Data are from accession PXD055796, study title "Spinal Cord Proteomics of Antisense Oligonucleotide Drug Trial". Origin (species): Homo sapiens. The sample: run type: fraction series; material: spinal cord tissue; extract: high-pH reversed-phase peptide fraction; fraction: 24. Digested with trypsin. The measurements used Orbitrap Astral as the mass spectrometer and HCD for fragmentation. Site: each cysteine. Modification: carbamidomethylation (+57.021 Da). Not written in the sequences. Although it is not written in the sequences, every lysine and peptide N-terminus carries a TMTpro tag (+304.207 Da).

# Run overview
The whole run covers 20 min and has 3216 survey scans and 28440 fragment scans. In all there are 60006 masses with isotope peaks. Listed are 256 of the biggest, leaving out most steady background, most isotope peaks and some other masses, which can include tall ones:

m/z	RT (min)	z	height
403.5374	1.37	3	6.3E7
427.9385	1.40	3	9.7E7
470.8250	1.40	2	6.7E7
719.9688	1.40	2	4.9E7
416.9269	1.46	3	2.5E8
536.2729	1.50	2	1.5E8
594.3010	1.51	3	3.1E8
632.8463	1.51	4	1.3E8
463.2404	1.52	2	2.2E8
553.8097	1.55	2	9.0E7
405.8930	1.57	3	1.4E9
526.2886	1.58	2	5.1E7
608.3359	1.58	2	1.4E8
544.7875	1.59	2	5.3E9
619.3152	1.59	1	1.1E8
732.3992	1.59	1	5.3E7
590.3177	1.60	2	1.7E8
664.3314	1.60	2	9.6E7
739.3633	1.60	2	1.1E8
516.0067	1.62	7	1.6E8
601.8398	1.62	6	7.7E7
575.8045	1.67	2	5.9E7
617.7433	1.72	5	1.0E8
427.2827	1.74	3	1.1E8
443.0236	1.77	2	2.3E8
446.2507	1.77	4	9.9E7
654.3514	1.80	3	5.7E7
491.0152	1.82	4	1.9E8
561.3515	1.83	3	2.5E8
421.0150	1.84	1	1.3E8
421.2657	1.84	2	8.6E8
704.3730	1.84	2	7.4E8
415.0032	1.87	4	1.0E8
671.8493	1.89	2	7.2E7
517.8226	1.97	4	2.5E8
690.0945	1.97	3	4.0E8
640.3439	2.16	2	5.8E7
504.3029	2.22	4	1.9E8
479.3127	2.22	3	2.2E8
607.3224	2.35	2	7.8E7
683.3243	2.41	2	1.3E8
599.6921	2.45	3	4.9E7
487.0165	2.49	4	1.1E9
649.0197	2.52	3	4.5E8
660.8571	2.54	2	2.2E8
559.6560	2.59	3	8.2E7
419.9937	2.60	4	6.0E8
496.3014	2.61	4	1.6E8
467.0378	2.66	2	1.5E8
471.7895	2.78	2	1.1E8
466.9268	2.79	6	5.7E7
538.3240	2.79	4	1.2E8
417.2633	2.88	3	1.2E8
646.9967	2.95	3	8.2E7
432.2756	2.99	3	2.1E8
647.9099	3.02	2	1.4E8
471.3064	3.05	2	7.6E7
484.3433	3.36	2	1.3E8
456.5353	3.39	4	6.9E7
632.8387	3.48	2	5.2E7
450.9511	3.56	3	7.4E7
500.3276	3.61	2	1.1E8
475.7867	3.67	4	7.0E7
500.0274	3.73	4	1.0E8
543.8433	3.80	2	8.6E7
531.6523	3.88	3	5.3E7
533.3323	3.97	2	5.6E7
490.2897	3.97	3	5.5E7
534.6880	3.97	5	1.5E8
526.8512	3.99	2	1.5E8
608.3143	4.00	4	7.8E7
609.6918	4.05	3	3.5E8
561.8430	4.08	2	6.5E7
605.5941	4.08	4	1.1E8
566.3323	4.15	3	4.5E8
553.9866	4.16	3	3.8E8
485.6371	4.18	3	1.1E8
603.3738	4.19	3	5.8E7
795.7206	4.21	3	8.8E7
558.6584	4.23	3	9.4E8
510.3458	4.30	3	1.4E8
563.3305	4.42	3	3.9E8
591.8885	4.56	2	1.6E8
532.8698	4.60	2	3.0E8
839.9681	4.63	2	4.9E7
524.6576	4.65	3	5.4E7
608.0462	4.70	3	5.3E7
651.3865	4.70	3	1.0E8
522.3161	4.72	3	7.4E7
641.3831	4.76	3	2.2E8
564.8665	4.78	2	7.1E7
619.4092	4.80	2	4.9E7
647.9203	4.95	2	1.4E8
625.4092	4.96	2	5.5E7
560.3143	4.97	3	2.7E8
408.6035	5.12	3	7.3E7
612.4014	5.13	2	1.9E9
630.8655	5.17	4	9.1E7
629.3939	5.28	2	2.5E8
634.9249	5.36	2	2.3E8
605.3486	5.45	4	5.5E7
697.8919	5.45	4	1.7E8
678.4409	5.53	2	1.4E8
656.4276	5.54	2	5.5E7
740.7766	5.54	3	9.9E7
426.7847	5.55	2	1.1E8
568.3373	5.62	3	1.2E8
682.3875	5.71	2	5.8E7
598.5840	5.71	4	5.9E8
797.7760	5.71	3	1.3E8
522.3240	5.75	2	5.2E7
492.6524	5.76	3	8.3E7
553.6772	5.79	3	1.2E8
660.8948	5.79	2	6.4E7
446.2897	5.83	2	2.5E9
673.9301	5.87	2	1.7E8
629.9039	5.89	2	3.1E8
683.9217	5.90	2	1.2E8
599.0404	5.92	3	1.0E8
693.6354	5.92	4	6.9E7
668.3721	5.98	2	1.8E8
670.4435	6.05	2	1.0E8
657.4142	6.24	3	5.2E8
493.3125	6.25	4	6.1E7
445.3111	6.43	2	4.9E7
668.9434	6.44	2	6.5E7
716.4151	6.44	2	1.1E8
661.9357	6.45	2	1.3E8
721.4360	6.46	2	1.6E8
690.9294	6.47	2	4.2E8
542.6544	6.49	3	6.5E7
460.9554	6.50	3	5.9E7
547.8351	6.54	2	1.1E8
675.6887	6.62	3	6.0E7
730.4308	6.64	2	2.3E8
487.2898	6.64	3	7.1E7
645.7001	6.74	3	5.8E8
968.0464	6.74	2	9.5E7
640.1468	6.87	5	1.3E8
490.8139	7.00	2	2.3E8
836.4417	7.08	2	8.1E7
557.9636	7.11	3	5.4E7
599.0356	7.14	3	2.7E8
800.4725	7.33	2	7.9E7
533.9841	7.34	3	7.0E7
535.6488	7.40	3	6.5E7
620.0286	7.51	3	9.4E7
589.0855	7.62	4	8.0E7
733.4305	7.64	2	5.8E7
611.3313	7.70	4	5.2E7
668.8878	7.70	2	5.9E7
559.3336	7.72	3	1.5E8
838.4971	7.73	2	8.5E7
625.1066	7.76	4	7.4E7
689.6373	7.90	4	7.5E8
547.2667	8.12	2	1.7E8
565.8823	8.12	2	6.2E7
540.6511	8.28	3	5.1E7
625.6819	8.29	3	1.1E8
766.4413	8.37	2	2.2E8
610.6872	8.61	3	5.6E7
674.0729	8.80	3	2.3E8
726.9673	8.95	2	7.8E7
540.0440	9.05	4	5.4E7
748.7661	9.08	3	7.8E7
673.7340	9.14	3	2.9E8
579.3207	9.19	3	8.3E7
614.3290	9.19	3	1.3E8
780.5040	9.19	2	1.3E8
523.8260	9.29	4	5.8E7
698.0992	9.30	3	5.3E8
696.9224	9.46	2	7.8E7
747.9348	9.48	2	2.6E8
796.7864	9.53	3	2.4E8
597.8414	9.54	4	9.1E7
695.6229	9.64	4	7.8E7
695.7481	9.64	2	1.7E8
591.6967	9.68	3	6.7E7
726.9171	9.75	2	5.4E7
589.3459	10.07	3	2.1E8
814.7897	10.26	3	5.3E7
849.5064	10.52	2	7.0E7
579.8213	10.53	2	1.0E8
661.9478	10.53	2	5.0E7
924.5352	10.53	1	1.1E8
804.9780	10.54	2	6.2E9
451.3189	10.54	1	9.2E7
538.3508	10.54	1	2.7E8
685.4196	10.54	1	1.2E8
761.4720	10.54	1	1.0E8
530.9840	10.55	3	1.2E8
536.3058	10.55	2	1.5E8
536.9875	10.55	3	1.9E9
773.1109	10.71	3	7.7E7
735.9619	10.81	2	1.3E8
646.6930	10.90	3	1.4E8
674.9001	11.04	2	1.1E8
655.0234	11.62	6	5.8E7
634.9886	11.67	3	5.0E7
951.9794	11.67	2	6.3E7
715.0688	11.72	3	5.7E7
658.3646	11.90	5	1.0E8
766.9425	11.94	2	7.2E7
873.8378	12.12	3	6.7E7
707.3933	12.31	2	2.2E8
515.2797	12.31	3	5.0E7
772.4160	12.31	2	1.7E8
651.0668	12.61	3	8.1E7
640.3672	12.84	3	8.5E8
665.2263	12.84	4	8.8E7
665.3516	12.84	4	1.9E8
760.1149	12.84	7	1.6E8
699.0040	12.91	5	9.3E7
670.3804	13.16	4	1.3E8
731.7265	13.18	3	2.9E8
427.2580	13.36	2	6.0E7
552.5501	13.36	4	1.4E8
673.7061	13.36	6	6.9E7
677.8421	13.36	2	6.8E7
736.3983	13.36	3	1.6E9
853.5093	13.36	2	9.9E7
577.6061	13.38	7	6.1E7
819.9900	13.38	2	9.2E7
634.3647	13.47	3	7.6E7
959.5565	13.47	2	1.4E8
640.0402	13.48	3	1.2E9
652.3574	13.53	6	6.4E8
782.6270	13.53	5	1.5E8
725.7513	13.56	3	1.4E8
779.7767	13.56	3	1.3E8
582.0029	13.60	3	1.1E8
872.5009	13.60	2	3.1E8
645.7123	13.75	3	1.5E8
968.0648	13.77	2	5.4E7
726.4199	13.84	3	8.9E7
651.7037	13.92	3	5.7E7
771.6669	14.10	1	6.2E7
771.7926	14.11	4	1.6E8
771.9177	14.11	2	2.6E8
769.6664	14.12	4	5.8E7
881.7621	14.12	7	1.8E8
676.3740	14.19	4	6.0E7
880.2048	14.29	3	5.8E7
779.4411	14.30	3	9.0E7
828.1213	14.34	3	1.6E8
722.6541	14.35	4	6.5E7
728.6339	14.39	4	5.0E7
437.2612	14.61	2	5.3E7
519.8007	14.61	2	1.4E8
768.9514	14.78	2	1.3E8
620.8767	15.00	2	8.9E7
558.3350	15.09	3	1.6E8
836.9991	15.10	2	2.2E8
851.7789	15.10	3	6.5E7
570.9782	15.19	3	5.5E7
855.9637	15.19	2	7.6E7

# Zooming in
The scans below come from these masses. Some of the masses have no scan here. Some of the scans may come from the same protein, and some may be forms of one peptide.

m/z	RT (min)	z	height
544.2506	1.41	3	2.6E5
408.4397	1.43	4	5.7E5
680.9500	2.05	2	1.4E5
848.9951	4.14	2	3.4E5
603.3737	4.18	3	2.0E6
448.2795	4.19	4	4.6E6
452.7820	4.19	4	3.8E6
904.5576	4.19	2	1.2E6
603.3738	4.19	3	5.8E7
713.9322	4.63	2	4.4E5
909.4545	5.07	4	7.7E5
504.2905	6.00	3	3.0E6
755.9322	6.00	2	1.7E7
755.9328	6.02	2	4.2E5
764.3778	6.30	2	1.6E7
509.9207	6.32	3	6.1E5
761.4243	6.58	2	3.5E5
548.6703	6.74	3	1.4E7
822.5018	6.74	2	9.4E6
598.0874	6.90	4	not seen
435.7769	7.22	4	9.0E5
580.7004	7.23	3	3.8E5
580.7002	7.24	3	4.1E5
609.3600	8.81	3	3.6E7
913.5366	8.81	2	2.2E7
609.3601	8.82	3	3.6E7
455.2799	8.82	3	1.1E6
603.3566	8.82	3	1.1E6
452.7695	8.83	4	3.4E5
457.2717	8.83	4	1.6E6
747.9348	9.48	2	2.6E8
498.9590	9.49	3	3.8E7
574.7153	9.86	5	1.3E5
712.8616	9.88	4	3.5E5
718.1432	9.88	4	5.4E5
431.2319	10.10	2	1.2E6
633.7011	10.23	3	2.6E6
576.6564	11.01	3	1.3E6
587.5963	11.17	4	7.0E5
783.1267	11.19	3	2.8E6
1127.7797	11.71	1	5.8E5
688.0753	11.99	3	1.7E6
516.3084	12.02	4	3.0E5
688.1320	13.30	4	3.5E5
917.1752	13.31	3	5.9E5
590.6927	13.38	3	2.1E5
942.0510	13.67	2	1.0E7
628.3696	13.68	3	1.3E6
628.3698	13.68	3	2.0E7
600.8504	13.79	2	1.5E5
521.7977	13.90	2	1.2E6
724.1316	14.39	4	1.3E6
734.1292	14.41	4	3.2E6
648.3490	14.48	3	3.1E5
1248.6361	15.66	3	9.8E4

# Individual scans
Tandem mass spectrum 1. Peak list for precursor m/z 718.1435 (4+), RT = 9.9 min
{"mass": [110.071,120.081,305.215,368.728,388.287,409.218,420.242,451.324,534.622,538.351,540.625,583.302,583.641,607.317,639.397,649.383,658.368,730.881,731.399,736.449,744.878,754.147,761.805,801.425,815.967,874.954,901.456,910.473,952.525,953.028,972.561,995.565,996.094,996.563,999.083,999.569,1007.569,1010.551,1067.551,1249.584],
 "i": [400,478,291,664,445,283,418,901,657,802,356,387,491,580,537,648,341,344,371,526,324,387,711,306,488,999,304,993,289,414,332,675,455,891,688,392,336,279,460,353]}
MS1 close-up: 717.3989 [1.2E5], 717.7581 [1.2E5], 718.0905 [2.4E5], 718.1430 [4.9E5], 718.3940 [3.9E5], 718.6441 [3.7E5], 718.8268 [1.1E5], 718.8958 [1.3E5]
Top hit: DMASFHERPIIFALSNPTSK (confidence 99%)
Peak labels: 110.071 [Imm-H] | 120.081 [Imm-F] | 305.215 [whole tag] | 368.728 [y4^2] | 420.242 [b1] | 451.324 [y1] | 534.622 [b11^3] | 538.351 [y2] | 583.641 [b12^3] | 607.317 [b13^3] | 639.397 [y3] | 736.449 [y4] | 744.878 [b10^2] | 801.425 [b11^2] | 874.954 [b12^2] | 901.456 [b13-H2O^2] | 910.473 [b13^2] | 1007.569 [y15^2] | 1067.551 [b16^2]

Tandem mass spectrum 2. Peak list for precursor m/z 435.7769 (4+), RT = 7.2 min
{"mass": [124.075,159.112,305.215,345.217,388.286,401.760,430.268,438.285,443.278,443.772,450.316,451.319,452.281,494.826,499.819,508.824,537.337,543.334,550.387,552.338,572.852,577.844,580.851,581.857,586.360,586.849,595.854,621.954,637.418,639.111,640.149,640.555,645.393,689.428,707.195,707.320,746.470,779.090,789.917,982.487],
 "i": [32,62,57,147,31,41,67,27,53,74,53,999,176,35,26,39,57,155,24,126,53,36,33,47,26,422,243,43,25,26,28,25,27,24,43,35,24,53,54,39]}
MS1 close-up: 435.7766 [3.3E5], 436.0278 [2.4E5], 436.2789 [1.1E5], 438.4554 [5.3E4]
Top hit: RIDITLSSVK (confidence 99%)
Peak labels: 305.215 [whole tag] | 345.217 [b3^2] | 401.760 [b4^2] | 443.278 [b5-H2O^2] | 443.772 [b5-NH3^2] | 451.319 [y1] | 452.281 [b5^2] | 499.819 [b6-H2O^2] | 508.824 [b6^2] | 543.334 [b7-H2O^2] | 550.387 [y2] | 552.338 [b7^2] | 586.849 [b8-H2O^2] | 595.854 [b8^2] | 637.418 [y3] | 645.393 [b9^2] | 689.428 [b3]

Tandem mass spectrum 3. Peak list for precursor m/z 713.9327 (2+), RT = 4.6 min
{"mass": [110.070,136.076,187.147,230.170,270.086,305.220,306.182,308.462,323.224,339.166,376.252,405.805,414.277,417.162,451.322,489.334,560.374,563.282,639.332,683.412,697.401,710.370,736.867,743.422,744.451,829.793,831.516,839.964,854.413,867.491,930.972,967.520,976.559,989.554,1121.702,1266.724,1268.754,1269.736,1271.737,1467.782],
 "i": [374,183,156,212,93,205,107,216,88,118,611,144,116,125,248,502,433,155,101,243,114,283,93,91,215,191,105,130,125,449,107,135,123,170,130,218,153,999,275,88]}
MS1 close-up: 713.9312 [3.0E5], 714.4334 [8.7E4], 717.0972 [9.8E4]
Top hit: ALAPSTMK (confidence 95%)
Peak labels: 376.252 [b1] | 451.322 [y1] | 489.334 [b2] | 560.374 [b3] | 683.412 [y3] | 744.451 [b5] | 867.491 [y5] | 976.559 [b7]

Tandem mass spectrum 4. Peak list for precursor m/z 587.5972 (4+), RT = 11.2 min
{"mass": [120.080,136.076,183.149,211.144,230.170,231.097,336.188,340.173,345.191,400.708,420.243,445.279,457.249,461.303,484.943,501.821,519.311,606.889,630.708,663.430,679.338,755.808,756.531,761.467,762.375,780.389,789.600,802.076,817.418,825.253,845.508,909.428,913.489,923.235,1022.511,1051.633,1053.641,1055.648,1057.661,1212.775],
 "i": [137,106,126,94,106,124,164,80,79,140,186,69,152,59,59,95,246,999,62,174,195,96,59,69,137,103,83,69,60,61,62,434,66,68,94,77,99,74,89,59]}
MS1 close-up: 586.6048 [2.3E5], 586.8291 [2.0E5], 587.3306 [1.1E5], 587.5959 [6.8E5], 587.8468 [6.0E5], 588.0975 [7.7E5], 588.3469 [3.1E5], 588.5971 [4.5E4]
Top hit: DVCTELLPLIKPQGR (confidence 99%)
Peak labels: 183.149 [internal-LP-CO] | 211.144 [internal-LP] | 231.097 [internal-TE] | 420.243 [b1] | 445.279 [y5^2] | 457.249 [y4] | 501.821 [y6^2] | 519.311 [b2] | 606.889 [y8^2] | 663.430 [y9^2] | 679.338 [b3] | 756.531 [internal-PLIK] | 762.375 [b4-H2O] | 780.389 [b4] | 909.428 [b5] | 1022.511 [b6] | 1212.775 [y8]

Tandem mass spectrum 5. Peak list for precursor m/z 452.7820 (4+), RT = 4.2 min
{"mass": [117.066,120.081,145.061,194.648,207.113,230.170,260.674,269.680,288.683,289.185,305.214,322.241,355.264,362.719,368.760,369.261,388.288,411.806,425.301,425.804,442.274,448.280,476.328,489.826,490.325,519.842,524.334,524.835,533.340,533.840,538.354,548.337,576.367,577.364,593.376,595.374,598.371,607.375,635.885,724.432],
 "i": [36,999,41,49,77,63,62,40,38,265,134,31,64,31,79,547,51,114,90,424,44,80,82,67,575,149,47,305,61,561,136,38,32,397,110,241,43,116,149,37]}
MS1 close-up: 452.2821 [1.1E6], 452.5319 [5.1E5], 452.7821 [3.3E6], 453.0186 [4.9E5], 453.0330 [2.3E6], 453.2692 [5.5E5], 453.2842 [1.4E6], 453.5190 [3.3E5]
Top hit: KIESFGSK (confidence 98%)
Peak labels: 117.066 [internal-GS-CO] | 120.081 [Imm-F] | 145.061 [internal-GS] | 260.674 [y2-H2O^2] | 269.680 [y2^2] | 289.185 [y3-H2O^2] | 305.214 [whole tag] | 362.719 [y4-H2O^2] | 369.261 [b1^2] | 425.804 [b2^2] | 448.280 [parent-H2O^4] | 490.325 [b3^2] | 524.835 [b4-H2O^2] | 533.840 [b4^2] | 538.354 [y2] | 577.364 [y3-H2O] | 595.374 [y3] | 598.371 [b5-H2O^2] | 607.375 [b5^2] | 635.885 [b6^2] | 724.432 [y4-H2O]

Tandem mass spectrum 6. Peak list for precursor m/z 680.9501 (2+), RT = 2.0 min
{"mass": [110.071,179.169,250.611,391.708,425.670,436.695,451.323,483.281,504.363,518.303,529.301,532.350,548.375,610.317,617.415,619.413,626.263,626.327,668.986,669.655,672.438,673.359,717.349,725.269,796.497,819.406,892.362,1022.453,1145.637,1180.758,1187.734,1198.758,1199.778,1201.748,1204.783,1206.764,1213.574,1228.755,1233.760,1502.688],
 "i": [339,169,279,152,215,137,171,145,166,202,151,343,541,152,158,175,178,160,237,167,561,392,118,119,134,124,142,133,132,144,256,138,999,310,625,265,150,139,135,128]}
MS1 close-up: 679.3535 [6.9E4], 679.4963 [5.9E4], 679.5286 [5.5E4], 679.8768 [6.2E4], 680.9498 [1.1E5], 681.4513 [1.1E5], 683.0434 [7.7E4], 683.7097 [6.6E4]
Top hit: RAPLAPK (confidence 95%)
Peak labels: 451.323 [y1] | 504.363 [a2] | 532.350 [b2] | 548.375 [y2] | 619.413 [y3] | 672.438 [parent-NH3^2] | 796.497 [b5-NH3]

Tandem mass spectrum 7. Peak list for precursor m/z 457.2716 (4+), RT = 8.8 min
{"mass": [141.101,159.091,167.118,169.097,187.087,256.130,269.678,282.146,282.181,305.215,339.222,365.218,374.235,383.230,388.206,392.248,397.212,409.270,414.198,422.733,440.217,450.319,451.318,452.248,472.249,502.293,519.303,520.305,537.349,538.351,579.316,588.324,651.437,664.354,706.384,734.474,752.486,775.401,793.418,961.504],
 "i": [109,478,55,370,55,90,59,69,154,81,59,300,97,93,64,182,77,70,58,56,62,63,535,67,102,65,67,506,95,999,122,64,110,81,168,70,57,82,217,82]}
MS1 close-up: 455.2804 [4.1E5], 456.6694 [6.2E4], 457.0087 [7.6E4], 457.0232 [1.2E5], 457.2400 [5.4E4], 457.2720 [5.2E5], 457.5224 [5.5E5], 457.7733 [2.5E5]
Top hit: SQWSPALTISK (confidence 99%)
Peak labels: 141.101 [internal-PA-CO] | 159.091 [Imm-W] | 169.097 [internal-PA] | 256.130 [internal-SPA] | 269.678 [y2^2] | 282.181 [internal-PAL] | 305.215 [whole tag] | 383.230 [internal-PALT] | 392.248 [b1] | 451.318 [y1] | 502.293 [b2-H2O] | 520.305 [b2] | 538.351 [y2] | 651.437 [y3] | 706.384 [b3] | 734.474 [y4-H2O] | 752.486 [y4] | 775.401 [b4-H2O] | 793.418 [b4] | 961.504 [b6]

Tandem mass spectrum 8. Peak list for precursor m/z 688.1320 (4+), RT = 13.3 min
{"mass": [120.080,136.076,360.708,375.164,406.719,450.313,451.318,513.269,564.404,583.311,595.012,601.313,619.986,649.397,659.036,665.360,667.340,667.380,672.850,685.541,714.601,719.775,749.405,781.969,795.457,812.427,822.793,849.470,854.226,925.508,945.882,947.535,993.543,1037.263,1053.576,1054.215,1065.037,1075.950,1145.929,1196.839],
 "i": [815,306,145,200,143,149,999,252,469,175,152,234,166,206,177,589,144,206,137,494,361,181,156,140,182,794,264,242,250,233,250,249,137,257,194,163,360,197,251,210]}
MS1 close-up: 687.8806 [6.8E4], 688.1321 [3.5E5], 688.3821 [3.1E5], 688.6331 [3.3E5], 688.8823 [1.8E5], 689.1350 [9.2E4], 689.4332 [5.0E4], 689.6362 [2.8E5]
Top hit: ATGMFLQYTVPGTEGVTQLK (confidence 90%)
Peak labels: 120.080 [Imm-F] | 136.076 [Imm-Y] | 451.318 [y1] | 564.404 [y2] | 665.360 [b4] | 667.380 [y10^2] | 812.427 [b5] | 925.508 [b6] | 1053.576 [b7]

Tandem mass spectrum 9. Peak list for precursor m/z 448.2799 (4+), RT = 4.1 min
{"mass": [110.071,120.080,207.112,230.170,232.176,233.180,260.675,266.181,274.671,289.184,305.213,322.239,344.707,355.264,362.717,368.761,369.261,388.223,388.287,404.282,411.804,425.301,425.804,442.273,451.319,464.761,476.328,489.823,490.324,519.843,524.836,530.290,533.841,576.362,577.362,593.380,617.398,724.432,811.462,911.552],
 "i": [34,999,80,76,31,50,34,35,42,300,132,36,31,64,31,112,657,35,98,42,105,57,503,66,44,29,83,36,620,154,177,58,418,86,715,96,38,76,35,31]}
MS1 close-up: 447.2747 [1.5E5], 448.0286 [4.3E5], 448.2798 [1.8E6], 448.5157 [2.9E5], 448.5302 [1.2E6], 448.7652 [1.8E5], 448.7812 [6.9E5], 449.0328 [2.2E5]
Relative to scan 5, the neutral mass is about 18.01 Da lighter. Recurring here: scan 5's b1^2, b2^2, b3^2 and b4^2. Moved by the same mass, divided by the ion's charge: that scan's y2^2 to 260.675, y3 to 577.362.
Top hit: KIESFGS[Dehydrated]K (confidence 90%)
Peak labels: 120.080 [Imm-F] | 260.675 [y2^2] | 289.184 [y3^2] | 305.213 [whole tag] | 362.717 [y4^2] | 369.261 [b1^2] | 425.804 [b2^2] | 451.319 [y1] | 490.324 [b3^2] | 524.836 [b4-H2O^2] | 533.841 [b4^2] | 577.362 [y3] | 724.432 [y4] | 811.462 [y5]

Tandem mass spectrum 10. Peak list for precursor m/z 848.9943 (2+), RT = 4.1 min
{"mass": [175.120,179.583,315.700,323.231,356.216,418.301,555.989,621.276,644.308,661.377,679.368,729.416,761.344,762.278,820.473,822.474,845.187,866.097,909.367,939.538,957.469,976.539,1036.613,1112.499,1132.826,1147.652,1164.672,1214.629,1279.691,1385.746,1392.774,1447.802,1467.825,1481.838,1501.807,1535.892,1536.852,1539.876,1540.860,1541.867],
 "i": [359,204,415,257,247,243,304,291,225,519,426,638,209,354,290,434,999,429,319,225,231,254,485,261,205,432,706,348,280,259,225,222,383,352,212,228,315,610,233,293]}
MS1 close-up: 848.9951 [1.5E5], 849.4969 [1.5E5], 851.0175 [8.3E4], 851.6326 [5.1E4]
Top hit: IDQLQGTWK (confidence 50%); else LSIQSWFSLRR (confidence 10%)
Peak labels (best match): 418.301 [b1] | 661.377 [b3] | 1036.613 [y6] | 1147.652 [y7-NH3] | 1164.672 [y7] | 1279.691 [y8]

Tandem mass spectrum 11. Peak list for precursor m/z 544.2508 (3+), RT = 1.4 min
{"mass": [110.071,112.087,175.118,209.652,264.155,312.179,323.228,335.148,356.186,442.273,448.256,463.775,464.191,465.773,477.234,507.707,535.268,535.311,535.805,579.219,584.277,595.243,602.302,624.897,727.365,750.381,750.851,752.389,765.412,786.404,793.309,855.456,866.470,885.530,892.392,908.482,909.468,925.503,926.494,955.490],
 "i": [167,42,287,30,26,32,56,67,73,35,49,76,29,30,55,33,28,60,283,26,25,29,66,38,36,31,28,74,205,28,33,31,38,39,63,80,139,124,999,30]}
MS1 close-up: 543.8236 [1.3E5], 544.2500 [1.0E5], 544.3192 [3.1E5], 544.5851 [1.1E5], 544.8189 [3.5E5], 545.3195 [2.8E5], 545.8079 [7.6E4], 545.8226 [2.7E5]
Top hit: HCHVDVDECR (confidence 99%)
Peak labels: 110.071 [Imm-H] | 112.087 [Imm-R-NH3] | 175.118 [y1] | 335.148 [y2] | 442.273 [b1] | 464.191 [y3] | 477.234 [b5^2] | 579.219 [y4] | 584.277 [b7^2] | 595.243 [y9^2] | 602.302 [b2] | 793.309 [y6] | 892.392 [y7]

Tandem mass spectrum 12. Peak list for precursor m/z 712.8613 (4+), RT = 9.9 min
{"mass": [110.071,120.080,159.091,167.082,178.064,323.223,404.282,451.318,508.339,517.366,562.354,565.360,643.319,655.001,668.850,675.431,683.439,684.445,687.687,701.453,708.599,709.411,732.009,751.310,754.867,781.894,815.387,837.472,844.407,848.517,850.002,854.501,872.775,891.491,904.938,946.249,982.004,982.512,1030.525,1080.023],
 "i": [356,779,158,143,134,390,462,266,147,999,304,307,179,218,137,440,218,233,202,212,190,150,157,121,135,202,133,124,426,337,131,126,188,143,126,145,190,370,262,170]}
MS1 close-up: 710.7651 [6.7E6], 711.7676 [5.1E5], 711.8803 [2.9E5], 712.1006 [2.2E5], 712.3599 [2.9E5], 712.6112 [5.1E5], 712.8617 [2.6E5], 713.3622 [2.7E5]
Top hit: VIPSFMCQAGDFTNHNGTGGK selected as M+2 (confidence 99%)
Peak labels: 110.071 [Imm-H] | 120.080 [Imm-F] | 404.282 [b1] | 451.318 [y1] | 508.339 [y2] | 517.366 [b2] | 565.360 [y3] | 668.850 [y10^2] | 683.439 [b4-H2O] | 684.445 [b4-H2O isotope] | 701.453 [b4] | 754.867 [y12^2] | 837.472 [y6] | 848.517 [b5]

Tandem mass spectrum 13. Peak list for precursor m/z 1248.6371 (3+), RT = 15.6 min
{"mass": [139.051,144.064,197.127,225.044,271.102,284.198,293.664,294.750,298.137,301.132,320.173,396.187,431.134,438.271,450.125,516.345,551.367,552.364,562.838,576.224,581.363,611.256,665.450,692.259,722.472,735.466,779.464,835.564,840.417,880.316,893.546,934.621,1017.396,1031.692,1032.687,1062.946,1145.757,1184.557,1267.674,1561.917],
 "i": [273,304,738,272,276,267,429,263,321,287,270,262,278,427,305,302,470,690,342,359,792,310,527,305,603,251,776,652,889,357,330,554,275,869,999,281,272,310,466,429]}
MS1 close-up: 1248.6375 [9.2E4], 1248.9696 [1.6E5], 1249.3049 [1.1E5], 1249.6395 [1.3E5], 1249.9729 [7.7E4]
Top hit: YLPTIQSCWNYGFSCSSDELPVLGLTK (confidence 90%)
Peak labels: 284.198 [internal-LGL] | 516.345 [y7^2] | 552.364 [y2] | 581.363 [b2] | 665.450 [y3] | 722.472 [y4] | 779.464 [b4] | 835.564 [y5] | 934.621 [y6] | 1031.692 [y7] | 1032.687 [y7 isotope] | 1267.674 [b8]

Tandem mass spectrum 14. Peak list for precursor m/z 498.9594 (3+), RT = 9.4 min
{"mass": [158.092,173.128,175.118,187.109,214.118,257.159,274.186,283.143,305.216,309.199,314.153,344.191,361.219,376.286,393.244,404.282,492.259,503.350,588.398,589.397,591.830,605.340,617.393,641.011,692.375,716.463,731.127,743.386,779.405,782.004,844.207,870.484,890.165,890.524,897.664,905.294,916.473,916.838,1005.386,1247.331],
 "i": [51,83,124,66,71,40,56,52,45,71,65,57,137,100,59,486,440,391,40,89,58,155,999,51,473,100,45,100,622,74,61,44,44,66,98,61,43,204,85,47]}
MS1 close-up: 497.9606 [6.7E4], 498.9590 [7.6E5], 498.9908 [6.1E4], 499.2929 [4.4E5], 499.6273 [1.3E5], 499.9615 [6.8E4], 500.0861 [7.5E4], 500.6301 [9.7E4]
Top hit: VVNVSSIMSVR (confidence 99%)
Peak labels: 158.092 [y1-NH3] | 175.118 [y1] | 214.118 [internal-VN] | 257.159 [y2-NH3] | 274.186 [y2] | 344.191 [y3-NH3] | 361.219 [y3] | 376.286 [a1] | 404.282 [b1] | 492.259 [y4] | 503.350 [b2] | 589.397 [a3] | 605.340 [y5] | 617.393 [b3] | 692.375 [y6] | 716.463 [b4] | 779.405 [y7] | 890.524 [b6]

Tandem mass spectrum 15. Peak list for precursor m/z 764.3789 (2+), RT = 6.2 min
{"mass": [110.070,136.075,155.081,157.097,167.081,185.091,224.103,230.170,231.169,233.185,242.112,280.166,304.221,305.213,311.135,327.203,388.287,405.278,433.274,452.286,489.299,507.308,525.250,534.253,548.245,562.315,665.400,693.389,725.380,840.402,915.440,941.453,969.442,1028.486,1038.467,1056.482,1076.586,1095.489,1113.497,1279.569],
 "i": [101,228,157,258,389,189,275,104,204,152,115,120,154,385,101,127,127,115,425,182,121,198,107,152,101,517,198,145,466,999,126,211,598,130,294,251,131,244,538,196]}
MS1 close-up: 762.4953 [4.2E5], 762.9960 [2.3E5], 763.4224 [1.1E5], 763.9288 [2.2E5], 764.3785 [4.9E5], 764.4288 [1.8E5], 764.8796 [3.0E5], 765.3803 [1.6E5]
Top hit: QEYDESGPSIV (confidence 99%)
Peak labels: 136.075 [Imm-Y] | 155.081 [internal-GP] | 157.097 [internal-PS-CO] | 167.081 [internal-PS-H2O] | 185.091 [internal-PS] | 224.103 [internal-SGP-H2O] | 231.169 [y2] | 242.112 [internal-SGP] | 305.213 [whole tag] | 405.278 [a1] | 433.274 [b1] | 562.315 [b2] | 725.380 [b3] | 840.402 [b4] | 941.453 [a5] | 969.442 [b5] | 1028.486 [a6] | 1038.467 [b6-H2O] | 1056.482 [b6] | 1095.489 [y10] | 1113.497 [b7] | 1279.569 [b9-H2O]

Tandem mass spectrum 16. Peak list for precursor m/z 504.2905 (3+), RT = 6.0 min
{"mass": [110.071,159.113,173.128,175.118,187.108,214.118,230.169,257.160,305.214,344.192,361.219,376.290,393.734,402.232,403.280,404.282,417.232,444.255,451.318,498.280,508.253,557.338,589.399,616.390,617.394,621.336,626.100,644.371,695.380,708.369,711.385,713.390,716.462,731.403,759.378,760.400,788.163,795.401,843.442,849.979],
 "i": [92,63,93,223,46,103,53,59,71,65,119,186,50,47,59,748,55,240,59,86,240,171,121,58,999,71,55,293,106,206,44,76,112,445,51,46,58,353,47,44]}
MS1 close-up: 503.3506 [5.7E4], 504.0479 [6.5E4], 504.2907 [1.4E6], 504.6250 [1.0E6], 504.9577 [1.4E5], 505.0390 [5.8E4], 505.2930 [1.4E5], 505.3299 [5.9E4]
Relative to scan 14, this peptide measures about 15.99 Da heavier. The peaks in common include scan 14's b1, b3, b4, y1 and y3. Shifted by that mass: that scan's y4 to 508.253, y5 to 621.336, y6 to 708.369, y7 to 795.401.
Top hit: VVNVSSIM[Oxidation]SVR (confidence 99%)
Peak labels: 159.113 [internal-VS-CO] | 175.118 [y1] | 187.108 [internal-VS] | 214.118 [internal-VN] | 257.160 [y2-NH3] | 305.214 [whole tag] | 344.192 [y3-NH3] | 361.219 [y3] | 376.290 [a1] | 404.282 [b1] | 444.255 [y4-CH4SO] | 508.253 [y4] | 557.338 [y5-CH4SO] | 589.399 [a3] | 617.394 [b3] | 621.336 [y5] | 644.371 [y6-CH4SO] | 708.369 [y6] | 716.462 [b4] | 731.403 [y7-CH4SO] | 795.401 [y7]

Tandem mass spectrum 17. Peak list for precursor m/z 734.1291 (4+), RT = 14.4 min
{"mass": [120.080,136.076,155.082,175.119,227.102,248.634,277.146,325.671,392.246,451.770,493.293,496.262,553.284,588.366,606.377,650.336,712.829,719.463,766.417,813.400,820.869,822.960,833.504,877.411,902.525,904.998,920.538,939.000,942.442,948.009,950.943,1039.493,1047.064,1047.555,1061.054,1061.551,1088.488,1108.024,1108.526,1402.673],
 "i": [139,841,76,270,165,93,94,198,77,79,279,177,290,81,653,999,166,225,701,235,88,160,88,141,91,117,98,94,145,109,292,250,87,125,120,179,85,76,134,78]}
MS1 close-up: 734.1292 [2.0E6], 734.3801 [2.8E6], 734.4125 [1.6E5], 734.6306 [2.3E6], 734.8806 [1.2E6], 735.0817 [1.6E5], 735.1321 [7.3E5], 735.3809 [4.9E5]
Top hit: STLINSLFLTDLYSPEYPGPSHR plus a sodium ion in place of a proton (+21.982 Da), site not determined (confidence 90%)
Peak labels: 120.080 [Imm-F] | 136.076 [Imm-Y] | 155.082 [internal-PG] | 175.119 [y1] | 227.102 [internal-PE] | 248.634 [y4^2] | 277.146 [y5^2] | 325.671 [y6^2] | 392.246 [b1] | 493.293 [b2] | 496.262 [y4] | 553.284 [y5] | 588.366 [b3-H2O] | 606.377 [b3] | 650.336 [y6] | 719.463 [b4] | 813.400 [y7] | 820.869 [y14^2] | 833.504 [b5] | 877.411 [y15^2] | 902.525 [b6-H2O] | 920.538 [b6] | 942.442 [y8] | 950.943 [y16^2] | 1039.493 [y9] | 1108.024 [y19^2] | 1108.526 [y10-H2O] | 1402.673 [y12]

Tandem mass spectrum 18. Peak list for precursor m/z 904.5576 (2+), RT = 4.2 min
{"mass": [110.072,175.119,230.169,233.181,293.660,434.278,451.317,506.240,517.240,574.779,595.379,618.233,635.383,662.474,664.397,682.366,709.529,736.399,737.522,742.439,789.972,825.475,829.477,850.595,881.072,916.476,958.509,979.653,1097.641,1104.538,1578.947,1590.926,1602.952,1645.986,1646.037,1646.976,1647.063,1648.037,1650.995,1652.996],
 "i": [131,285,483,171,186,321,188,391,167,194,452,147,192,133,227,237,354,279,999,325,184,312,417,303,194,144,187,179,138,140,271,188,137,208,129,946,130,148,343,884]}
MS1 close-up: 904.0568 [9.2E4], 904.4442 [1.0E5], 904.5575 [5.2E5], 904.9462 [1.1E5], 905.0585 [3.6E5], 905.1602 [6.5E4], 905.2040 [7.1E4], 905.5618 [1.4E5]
Against scan 9, the neutral mass is about 18.01 Da heavier. Recurring here: scan 9's y1. Moved by the same mass: that scan's y3 to 595.379, y4 to 742.439, y5 to 829.477.
Top hit: KIESFGSK (confidence 99%)
Peak labels: 451.317 [y1] | 595.379 [y3] | 709.529 [a1] | 737.522 [b1] | 742.439 [y4] | 829.477 [y5] | 850.595 [b2] | 958.509 [y6] | 979.653 [b3]

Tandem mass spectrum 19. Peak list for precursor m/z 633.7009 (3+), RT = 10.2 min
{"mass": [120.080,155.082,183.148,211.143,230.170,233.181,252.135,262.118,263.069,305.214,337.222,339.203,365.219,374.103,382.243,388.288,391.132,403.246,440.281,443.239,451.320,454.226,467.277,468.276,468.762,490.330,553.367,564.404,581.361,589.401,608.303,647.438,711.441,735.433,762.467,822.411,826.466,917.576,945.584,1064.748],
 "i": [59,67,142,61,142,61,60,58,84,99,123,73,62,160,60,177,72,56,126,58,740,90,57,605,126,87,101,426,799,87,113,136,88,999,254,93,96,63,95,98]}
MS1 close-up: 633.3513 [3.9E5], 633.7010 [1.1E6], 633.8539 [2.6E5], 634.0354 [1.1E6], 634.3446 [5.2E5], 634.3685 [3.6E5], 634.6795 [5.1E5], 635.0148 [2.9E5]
Top hit: YLPGPLQDM[Oxidation]LK (confidence 99%)
Peak labels: 155.082 [internal-PG] | 183.148 [internal-LP-CO] | 211.143 [internal-LP] | 252.135 [internal-PGP] | 263.069 [internal-DM[Oxidation]] | 305.214 [whole tag] | 339.203 [internal-PLQ] | 365.219 [internal-LPGP] | 440.281 [a1] | 451.320 [y1] | 454.226 [internal-PLQD] | 468.276 [b1] | 468.762 [y5-H2O^2] | 553.367 [a2] | 564.404 [y2] | 581.361 [b2] | 608.303 [internal-PGPLQD] | 647.438 [y3-CH4SO] | 711.441 [y3] | 735.433 [b4] | 762.467 [y4-CH4SO] | 826.466 [y4]

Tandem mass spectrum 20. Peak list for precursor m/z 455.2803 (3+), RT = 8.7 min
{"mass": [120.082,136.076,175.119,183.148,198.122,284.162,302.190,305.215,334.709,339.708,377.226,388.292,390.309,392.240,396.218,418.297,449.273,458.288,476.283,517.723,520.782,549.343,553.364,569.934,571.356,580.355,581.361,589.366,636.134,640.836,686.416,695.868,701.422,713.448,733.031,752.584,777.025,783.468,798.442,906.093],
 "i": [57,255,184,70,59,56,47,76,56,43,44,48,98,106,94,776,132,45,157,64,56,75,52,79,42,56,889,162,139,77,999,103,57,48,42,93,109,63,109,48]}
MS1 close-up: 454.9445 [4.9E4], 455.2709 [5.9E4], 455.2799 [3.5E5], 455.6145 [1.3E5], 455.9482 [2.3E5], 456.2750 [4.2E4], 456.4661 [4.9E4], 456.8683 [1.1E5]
Top hit: LYPPLSTIR (confidence 99%)
Peak labels: 136.076 [Imm-Y] | 175.119 [y1] | 305.215 [whole tag] | 334.709 [y6-H2O^2] | 390.309 [a1] | 392.240 [y7^2] | 418.297 [b1] | 449.273 [parent-H2O^3] | 476.283 [y4] | 553.364 [a2] | 571.356 [y5-H2O] | 581.361 [b2] | 589.366 [y5] | 686.416 [y6] | 783.468 [y7]

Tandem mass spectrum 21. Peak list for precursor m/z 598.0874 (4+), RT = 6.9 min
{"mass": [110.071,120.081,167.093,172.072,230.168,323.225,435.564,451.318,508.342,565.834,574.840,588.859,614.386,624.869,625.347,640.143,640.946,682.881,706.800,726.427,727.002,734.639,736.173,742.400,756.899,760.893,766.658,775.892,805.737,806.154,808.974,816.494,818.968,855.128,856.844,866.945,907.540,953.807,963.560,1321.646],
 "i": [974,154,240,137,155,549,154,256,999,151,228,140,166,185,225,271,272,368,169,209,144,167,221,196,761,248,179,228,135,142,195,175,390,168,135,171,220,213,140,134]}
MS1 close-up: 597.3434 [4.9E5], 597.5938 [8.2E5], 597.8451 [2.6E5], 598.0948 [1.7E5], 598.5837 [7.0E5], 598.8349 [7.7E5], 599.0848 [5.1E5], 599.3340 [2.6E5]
Top hit: QRPYVVTFCGVNGVGK (confidence 90%)
Peak labels: 120.081 [Imm-F] | 451.318 [y1] | 508.342 [y2] | 565.834 [b7-H2O^2] | 574.840 [b7^2] | 756.899 [b10^2]

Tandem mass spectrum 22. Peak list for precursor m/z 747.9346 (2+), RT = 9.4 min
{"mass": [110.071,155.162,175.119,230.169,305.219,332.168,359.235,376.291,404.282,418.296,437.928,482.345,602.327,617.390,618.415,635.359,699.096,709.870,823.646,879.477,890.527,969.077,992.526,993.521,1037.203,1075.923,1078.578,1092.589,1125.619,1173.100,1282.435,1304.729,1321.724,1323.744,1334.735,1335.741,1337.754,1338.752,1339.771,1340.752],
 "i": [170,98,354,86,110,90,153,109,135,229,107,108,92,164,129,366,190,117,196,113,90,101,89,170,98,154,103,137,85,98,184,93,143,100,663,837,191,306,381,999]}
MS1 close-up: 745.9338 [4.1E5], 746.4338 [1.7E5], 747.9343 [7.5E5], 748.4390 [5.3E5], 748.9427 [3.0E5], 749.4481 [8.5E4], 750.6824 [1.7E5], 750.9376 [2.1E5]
Same neutral mass as scan 14, at another charge and at about the same time. Recurring here: scan 14's b1, b3, b6 and y1.
Top hit: VVNVSSIMSVR (confidence 90%)
Peak labels: 175.119 [y1] | 376.291 [a1] | 404.282 [b1] | 617.390 [b3] | 890.527 [b6] | 992.526 [y9]

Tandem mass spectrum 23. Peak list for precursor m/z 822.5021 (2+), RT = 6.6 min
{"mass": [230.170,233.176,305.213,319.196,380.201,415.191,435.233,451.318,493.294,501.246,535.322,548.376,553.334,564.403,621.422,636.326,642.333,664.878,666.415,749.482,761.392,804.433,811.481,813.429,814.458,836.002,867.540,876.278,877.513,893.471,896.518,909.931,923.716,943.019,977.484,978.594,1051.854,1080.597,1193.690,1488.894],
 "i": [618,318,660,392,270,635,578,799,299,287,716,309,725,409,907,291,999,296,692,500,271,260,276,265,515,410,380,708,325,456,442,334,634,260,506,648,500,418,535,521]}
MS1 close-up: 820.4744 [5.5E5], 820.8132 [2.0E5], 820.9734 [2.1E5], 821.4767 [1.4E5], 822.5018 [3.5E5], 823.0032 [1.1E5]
Top hit: TFITQQGIK (confidence 99%)
Peak labels: 305.213 [whole tag] | 415.191 [internal-TQQG] | 451.318 [y1] | 535.322 [b2-H2O] | 553.334 [b2] | 564.403 [y2] | 621.422 [y3] | 666.415 [b3] | 749.482 [y4] | 877.513 [b5-H2O] | 978.594 [y6] | 1080.597 [b7] | 1193.690 [b8]

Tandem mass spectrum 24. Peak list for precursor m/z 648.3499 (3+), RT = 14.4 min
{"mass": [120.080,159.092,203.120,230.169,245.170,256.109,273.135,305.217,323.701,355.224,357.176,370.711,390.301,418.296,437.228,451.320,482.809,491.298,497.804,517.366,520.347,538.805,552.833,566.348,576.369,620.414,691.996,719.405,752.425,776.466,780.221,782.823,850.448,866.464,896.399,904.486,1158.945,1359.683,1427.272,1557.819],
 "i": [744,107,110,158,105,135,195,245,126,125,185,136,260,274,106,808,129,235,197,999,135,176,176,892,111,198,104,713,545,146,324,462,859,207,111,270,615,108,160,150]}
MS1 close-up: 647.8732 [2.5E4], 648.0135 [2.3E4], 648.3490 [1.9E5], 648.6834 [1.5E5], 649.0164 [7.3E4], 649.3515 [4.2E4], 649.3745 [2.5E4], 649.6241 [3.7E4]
Top hit: WLDMLNNWDK (confidence 95%)
Peak labels: 159.092 [Imm-W] | 305.217 [whole tag] | 451.320 [y1] | 491.298 [b1] | 566.348 [y2] | 719.405 [b3] | 752.425 [y3] | 850.448 [b4] | 866.464 [y4] | 1359.683 [b8-H2O]

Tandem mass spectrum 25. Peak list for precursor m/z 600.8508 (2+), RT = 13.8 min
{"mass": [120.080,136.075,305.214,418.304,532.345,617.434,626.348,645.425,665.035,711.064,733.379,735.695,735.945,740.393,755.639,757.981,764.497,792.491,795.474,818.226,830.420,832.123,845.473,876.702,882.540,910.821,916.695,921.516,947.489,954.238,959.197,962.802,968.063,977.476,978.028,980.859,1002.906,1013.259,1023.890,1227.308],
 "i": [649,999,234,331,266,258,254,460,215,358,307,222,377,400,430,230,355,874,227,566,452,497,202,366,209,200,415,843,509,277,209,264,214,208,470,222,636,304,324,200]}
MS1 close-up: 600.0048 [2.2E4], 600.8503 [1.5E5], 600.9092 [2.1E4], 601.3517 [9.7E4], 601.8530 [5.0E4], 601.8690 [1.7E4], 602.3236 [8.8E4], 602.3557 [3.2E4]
Top hit: IGGLFIYN (confidence 90%)
Peak labels: 120.080 [Imm-F] | 136.075 [Imm-Y] | 305.214 [whole tag] | 418.304 [b1] | 532.345 [b3] | 617.434 [a4] | 645.425 [b4] | 764.497 [a5] | 792.491 [b5]

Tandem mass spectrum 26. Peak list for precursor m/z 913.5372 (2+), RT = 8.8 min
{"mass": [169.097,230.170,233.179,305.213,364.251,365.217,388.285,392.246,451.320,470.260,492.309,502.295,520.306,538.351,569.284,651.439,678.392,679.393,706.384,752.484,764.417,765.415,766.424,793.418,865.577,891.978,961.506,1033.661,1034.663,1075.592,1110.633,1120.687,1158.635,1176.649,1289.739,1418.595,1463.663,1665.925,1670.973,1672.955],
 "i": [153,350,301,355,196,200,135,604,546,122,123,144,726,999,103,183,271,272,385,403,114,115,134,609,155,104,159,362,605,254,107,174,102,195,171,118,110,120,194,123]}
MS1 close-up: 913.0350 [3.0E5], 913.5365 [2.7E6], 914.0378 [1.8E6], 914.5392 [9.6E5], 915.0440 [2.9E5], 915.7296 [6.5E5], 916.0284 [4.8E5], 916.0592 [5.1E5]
Same neutral mass as scan 7, in a different charge state and at about the same time. The peaks in common include scan 7's b2, b3, b4, b6, y1, y2, y3 and y4.
Top hit: SQWSPALTISK (confidence 99%)
Peak labels: 169.097 [internal-PA] | 305.213 [whole tag] | 364.251 [a1] | 392.246 [b1] | 451.320 [y1] | 492.309 [a2] | 502.295 [b2-H2O] | 520.306 [b2] | 538.351 [y2] | 651.439 [y3] | 678.392 [a3] | 706.384 [b3] | 752.484 [y4] | 793.418 [b4] | 865.577 [y5] | 961.506 [b6] | 1033.661 [y7] | 1120.687 [y8] | 1289.739 [y9-NH3]

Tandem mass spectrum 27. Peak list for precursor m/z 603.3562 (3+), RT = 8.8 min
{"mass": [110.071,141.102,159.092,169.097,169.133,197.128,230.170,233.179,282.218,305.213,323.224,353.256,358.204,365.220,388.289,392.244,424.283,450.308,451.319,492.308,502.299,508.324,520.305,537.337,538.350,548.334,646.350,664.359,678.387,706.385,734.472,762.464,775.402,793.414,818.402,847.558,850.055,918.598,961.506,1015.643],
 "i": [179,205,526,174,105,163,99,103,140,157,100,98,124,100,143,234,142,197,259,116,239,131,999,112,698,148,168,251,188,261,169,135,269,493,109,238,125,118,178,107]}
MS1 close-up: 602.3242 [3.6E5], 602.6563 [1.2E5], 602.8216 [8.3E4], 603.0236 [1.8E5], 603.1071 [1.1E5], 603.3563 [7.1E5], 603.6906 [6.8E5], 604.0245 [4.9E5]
Compared with scan 7, this peptide measures about 18.01 Da lighter. The peaks in common include scan 7's b1, b2, b3, b4, b6, y1 and y2. Moved by the same mass: that scan's y4 to 734.472.
Top hit: SQWSPALT[Dehydrated]ISK (confidence 90%)
Peak labels: 141.102 [internal-PA-CO] | 159.092 [Imm-W] | 169.097 [internal-PA] | 169.133 [internal-LT[Dehydrated]-CO] | 197.128 [internal-LT[Dehydrated]] | 305.213 [whole tag] | 365.220 [internal-PALT[Dehydrated]] | 392.244 [b1] | 424.283 [y5^2] | 451.319 [y1] | 492.308 [a2] | 502.299 [b2-H2O] | 508.324 [y7^2] | 520.305 [b2] | 538.350 [y2] | 678.387 [a3] | 706.385 [b3] | 734.472 [y4] | 775.402 [b4-H2O] | 793.414 [b4] | 847.558 [y5] | 918.598 [y6] | 961.506 [b6] | 1015.643 [y7]

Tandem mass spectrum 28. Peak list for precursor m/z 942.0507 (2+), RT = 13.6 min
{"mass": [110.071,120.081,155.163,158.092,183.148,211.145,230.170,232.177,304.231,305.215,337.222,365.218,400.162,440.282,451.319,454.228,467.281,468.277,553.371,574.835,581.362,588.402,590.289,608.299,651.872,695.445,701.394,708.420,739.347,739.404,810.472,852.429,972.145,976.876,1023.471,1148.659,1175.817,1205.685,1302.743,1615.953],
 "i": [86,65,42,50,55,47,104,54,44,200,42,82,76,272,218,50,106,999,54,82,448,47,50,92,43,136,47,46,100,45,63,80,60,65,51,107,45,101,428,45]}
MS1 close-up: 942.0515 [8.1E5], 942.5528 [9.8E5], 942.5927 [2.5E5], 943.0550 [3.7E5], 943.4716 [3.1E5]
Relative to scan 19, this peptide measures about 15.99 Da lighter. Recurring here: scan 19's b1, b2 and y1. Shifted by that mass: that scan's y3 to 695.445, y4 to 810.472.
Top hit: YLPGPLQDMLK (confidence 99%)
Peak labels: 183.148 [internal-LP-CO] | 211.145 [internal-LP] | 305.215 [whole tag] | 365.218 [internal-LPGP] | 440.282 [a1] | 451.319 [y1] | 454.228 [internal-PLQD] | 468.277 [b1] | 553.371 [a2] | 574.835 [y7^2] | 581.362 [b2] | 608.299 [internal-PGPLQD] | 651.872 [y9^2] | 695.445 [y3] | 708.420 [y10^2] | 810.472 [y4] | 1148.659 [y7] | 1205.685 [y8] | 1302.743 [y9]

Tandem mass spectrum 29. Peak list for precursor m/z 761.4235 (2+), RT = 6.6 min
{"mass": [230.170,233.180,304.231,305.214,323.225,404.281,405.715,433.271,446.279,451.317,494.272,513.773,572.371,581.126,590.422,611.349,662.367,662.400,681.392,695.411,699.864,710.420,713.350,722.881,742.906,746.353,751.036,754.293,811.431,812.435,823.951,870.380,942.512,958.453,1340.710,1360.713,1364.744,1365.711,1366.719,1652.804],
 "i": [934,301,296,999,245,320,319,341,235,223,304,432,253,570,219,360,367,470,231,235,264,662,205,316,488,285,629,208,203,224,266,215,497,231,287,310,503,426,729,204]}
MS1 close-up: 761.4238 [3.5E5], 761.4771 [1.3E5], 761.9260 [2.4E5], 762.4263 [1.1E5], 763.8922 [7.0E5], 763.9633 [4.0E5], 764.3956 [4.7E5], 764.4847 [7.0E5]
Top hit: GAFTMVCK (confidence 99%)
Peak labels: 305.214 [whole tag] | 433.271 [b2] | 451.317 [y1] | 611.349 [y2] | 681.392 [b4] | 710.420 [y3] | 812.435 [b5] | 942.512 [y5]

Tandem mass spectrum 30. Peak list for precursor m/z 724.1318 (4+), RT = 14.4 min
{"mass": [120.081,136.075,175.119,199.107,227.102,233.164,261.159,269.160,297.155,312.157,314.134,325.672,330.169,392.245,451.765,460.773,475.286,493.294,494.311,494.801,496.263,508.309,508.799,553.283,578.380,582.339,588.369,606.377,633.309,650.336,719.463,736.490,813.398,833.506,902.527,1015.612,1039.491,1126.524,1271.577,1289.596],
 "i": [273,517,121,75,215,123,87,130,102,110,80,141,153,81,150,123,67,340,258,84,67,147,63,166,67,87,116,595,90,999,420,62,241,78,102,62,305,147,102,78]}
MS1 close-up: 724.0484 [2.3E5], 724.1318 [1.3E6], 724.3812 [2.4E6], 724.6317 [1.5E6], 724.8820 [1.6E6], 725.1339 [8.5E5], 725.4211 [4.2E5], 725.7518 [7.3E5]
Compared with scan 17, the neutral mass is about 39.99 Da lighter. Shared peaks include that scan's b5, y1, y4, y5, y6, y6^2, y7 and y9.
Top hit: STLINS[Dehydrated]LFLTDLYSPEYPGPSHR (confidence 75%); else STLINSLFLT[Dehydrated]DLYSPEYPGPSHR (confidence 10%)
Peak labels (best match): 120.081 [Imm-F] | 136.075 [Imm-Y] | 175.119 [y1] | 199.107 [internal-PE-CO] | 227.102 [internal-PE] | 233.164 [internal-LF-CO] | 261.159 [internal-LF] | 297.155 [internal-INS[Dehydrated]] | 314.134 [internal-SPE] | 325.672 [y6^2] | 392.245 [b1] | 475.286 [b2-H2O] | 493.294 [b2] | 496.263 [y4] | 553.283 [y5] | 578.380 [a3] | 588.369 [b3-H2O] | 606.377 [b3] | 633.309 [y6-NH3] | 650.336 [y6] | 719.463 [b4] | 813.398 [y7] | 833.506 [b5] | 902.527 [b6] | 1015.612 [b7] | 1039.491 [y9] | 1126.524 [y10] | 1271.577 [y11-H2O] | 1289.596 [y11]

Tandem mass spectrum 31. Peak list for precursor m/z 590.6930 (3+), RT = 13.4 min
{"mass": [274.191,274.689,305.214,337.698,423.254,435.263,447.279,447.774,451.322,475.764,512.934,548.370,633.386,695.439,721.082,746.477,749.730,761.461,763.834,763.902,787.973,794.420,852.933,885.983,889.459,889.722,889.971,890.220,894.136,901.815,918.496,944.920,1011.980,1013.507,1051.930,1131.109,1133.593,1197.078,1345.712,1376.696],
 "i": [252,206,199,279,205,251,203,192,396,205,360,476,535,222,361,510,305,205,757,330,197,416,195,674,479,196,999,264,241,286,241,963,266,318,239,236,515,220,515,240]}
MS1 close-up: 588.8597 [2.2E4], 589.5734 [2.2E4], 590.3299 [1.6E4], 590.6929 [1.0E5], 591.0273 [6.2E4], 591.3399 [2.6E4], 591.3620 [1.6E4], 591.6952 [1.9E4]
Top hit: LSQILTDFPK (confidence 98%)
Peak labels: 274.689 [y2^2] | 305.214 [whole tag] | 451.322 [y1] | 548.370 [y2] | 633.386 [b3] | 695.439 [y3] | 746.477 [b4]

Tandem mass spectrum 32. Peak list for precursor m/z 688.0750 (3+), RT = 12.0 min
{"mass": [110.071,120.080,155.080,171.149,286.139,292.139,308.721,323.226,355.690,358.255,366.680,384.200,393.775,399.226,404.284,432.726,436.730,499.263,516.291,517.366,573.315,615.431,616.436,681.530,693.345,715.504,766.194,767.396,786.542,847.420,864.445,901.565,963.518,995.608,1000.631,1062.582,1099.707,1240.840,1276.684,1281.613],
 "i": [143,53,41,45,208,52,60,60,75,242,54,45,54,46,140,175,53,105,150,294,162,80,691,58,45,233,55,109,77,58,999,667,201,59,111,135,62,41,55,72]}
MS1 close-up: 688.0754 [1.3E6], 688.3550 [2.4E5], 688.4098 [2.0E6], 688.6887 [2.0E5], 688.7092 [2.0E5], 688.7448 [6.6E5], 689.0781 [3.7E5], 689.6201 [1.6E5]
Top hit: VLVVADVVVPGHGPPFR (confidence 99%)
Peak labels: 110.071 [Imm-H] | 120.080 [Imm-F] | 155.080 [internal-PG] | 286.139 [internal-VAD] | 292.139 [internal-PGH] | 355.690 [y6^2] | 384.200 [y7^2] | 404.284 [b1] | 432.726 [y8^2] | 499.263 [y4-NH3] | 516.291 [y4] | 517.366 [b2] | 573.315 [y5] | 616.436 [b3] | 693.345 [y6-NH3] | 715.504 [b4] | 767.396 [y7] | 786.542 [b5] | 847.420 [y8-NH3] | 864.445 [y8] | 901.565 [b6] | 963.518 [y9] | 1000.631 [b7] | 1062.582 [y10] | 1099.707 [b8] | 1276.684 [y12]

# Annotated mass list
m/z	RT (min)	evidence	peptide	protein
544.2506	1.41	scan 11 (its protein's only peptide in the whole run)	HCHVDVDECR	EGFL8 (rests on one peptide)
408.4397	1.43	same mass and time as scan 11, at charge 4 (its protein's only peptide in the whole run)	HCHVDVDECR	EGFL8 (rests on one peptide)
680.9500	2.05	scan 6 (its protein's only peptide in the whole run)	RAPLAPK	AASS (rests on one peptide)
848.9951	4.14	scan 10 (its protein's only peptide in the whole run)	IDQLQGTWK (only a guess)	FABP12, if the peptide is right (rests on one peptide)
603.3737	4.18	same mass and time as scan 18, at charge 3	KIESFGSK	PPIF
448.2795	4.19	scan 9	KIESFGS[Dehydrated]K	PPIF
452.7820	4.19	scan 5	KIESFGSK	PPIF
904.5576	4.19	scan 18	KIESFGSK	PPIF
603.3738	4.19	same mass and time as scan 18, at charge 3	KIESFGSK	PPIF
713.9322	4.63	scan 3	ALAPSTMK	ACTG1 (or a close relative)
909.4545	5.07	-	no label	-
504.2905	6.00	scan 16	VVNVSSIM[Oxidation]SVR	CBR1
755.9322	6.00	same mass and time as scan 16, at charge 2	VVNVSSIM[Oxidation]SVR	CBR1
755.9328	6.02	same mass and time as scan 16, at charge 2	VVNVSSIM[Oxidation]SVR	CBR1
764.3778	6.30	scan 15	QEYDESGPSIV	ACTG1 (or a close relative)
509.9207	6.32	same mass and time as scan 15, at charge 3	QEYDESGPSIV	ACTG1 (or a close relative)
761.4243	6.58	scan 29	GAFTMVCK	GOT2
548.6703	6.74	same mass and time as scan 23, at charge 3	TFITQQGIK	AP2M1
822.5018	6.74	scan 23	TFITQQGIK	AP2M1
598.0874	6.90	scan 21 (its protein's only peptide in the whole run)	QRPYVVTFCGVNGVGK	SRPRA (rests on one peptide)
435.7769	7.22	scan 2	RIDITLSSVK	LGALS3BP
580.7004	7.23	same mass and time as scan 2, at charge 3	RIDITLSSVK	LGALS3BP
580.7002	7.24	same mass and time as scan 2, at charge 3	RIDITLSSVK	LGALS3BP
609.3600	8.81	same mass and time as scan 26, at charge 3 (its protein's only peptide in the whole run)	SQWSPALTISK	UBE2D2 (or a close relative) (rests on one peptide)
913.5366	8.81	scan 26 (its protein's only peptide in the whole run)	SQWSPALTISK	UBE2D2 (or a close relative) (rests on one peptide)
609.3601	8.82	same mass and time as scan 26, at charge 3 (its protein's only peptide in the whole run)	SQWSPALTISK	UBE2D2 (or a close relative) (rests on one peptide)
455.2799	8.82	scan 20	LYPPLSTIR	ME3
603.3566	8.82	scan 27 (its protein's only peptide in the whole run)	SQWSPALT[Dehydrated]ISK	UBE2D2 (or a close relative) (rests on one peptide)
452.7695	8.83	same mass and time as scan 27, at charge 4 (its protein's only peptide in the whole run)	SQWSPALT[Dehydrated]ISK	UBE2D2 (or a close relative) (rests on one peptide)
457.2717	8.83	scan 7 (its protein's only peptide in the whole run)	SQWSPALTISK	UBE2D2 (or a close relative) (rests on one peptide)
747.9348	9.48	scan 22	VVNVSSIMSVR	CBR1
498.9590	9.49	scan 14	VVNVSSIMSVR	CBR1
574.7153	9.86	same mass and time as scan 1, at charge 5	DMASFHERPIIFALSNPTSK	ME3
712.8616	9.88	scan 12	VIPSFMCQAGDFTNHNGTGGK selected as M+2	PPIF
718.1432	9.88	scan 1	DMASFHERPIIFALSNPTSK	ME3
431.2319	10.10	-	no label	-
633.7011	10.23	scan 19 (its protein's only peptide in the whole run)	YLPGPLQDM[Oxidation]LK	CPLX1 (rests on one peptide)
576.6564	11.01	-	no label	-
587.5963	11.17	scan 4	DVCTELLPLIKPQGR	CBR1
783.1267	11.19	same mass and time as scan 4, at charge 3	DVCTELLPLIKPQGR	CBR1
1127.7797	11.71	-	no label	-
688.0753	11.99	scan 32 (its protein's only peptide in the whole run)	VLVVADVVVPGHGPPFR	MBLAC1 (rests on one peptide)
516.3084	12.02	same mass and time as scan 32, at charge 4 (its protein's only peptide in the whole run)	VLVVADVVVPGHGPPFR	MBLAC1 (rests on one peptide)
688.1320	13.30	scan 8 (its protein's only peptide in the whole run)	ATGMFLQYTVPGTEGVTQLK	ZFYVE21 (rests on one peptide)
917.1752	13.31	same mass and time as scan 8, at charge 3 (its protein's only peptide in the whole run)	ATGMFLQYTVPGTEGVTQLK	ZFYVE21 (rests on one peptide)
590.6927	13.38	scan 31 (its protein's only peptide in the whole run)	LSQILTDFPK	GTPBP4 (rests on one peptide)
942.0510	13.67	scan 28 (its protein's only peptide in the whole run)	YLPGPLQDMLK	CPLX1 (rests on one peptide)
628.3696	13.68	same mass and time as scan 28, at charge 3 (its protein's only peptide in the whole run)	YLPGPLQDMLK	CPLX1 (rests on one peptide)
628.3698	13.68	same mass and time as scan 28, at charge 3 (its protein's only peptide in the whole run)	YLPGPLQDMLK	CPLX1 (rests on one peptide)
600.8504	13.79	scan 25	IGGLFIYN	AP2M1
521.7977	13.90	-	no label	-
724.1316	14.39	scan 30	STLINS[Dehydrated]LFLTDLYSPEYPGPSHR (site uncertain)	SEPTIN7
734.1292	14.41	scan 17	STLINSLFLTDLYSPEYPGPSHR, carrying a sodium ion in place of a proton (+21.982 Da) at an undetermined site	SEPTIN7
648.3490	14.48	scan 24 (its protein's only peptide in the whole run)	WLDMLNNWDK	TBC1D10A (rests on one peptide)
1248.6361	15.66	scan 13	YLPTIQSCWNYGFSCSSDELPVLGLTK	LGALS3BP

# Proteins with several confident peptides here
- Scans 1 and 20: 2 peptides of NADP-dependent malic enzyme, mitochondrial (ME3, Q16798). These scans cover residues 428-447 and 534-542 of its 604 residues.
- Scans 2 and 13: 2 peptides of Galectin-3-binding protein (LGALS3BP, Q08380). These scans cover residues 216-225 and 482-508 of its 585 residues.
- Scans 3 and 15: 2 peptides of Actin, cytoplasmic 2 (ACTG1, P63261). These scans cover residues 319-326 and 360-370 of its 375 residues. Each could also come from a close relative.
- Scans 4, 14, 16 and 22: 2 peptides of Carbonyl reductase [NADPH] 1 (CBR1, P16152). These scans cover residues 120-145 of its 277 residues.
- Scans 5, 9, 12 and 18: 2 peptides of Peptidyl-prolyl cis-trans isomerase F, mitochondrial (PPIF, P30405). These scans cover residues 98-118 and 183-190 of its 207 residues.
- Scans 23 and 25: 2 peptides of AP-2 complex subunit mu (AP2M1, Q96CW1). These scans cover residues 2-9 and 131-139 of its 435 residues.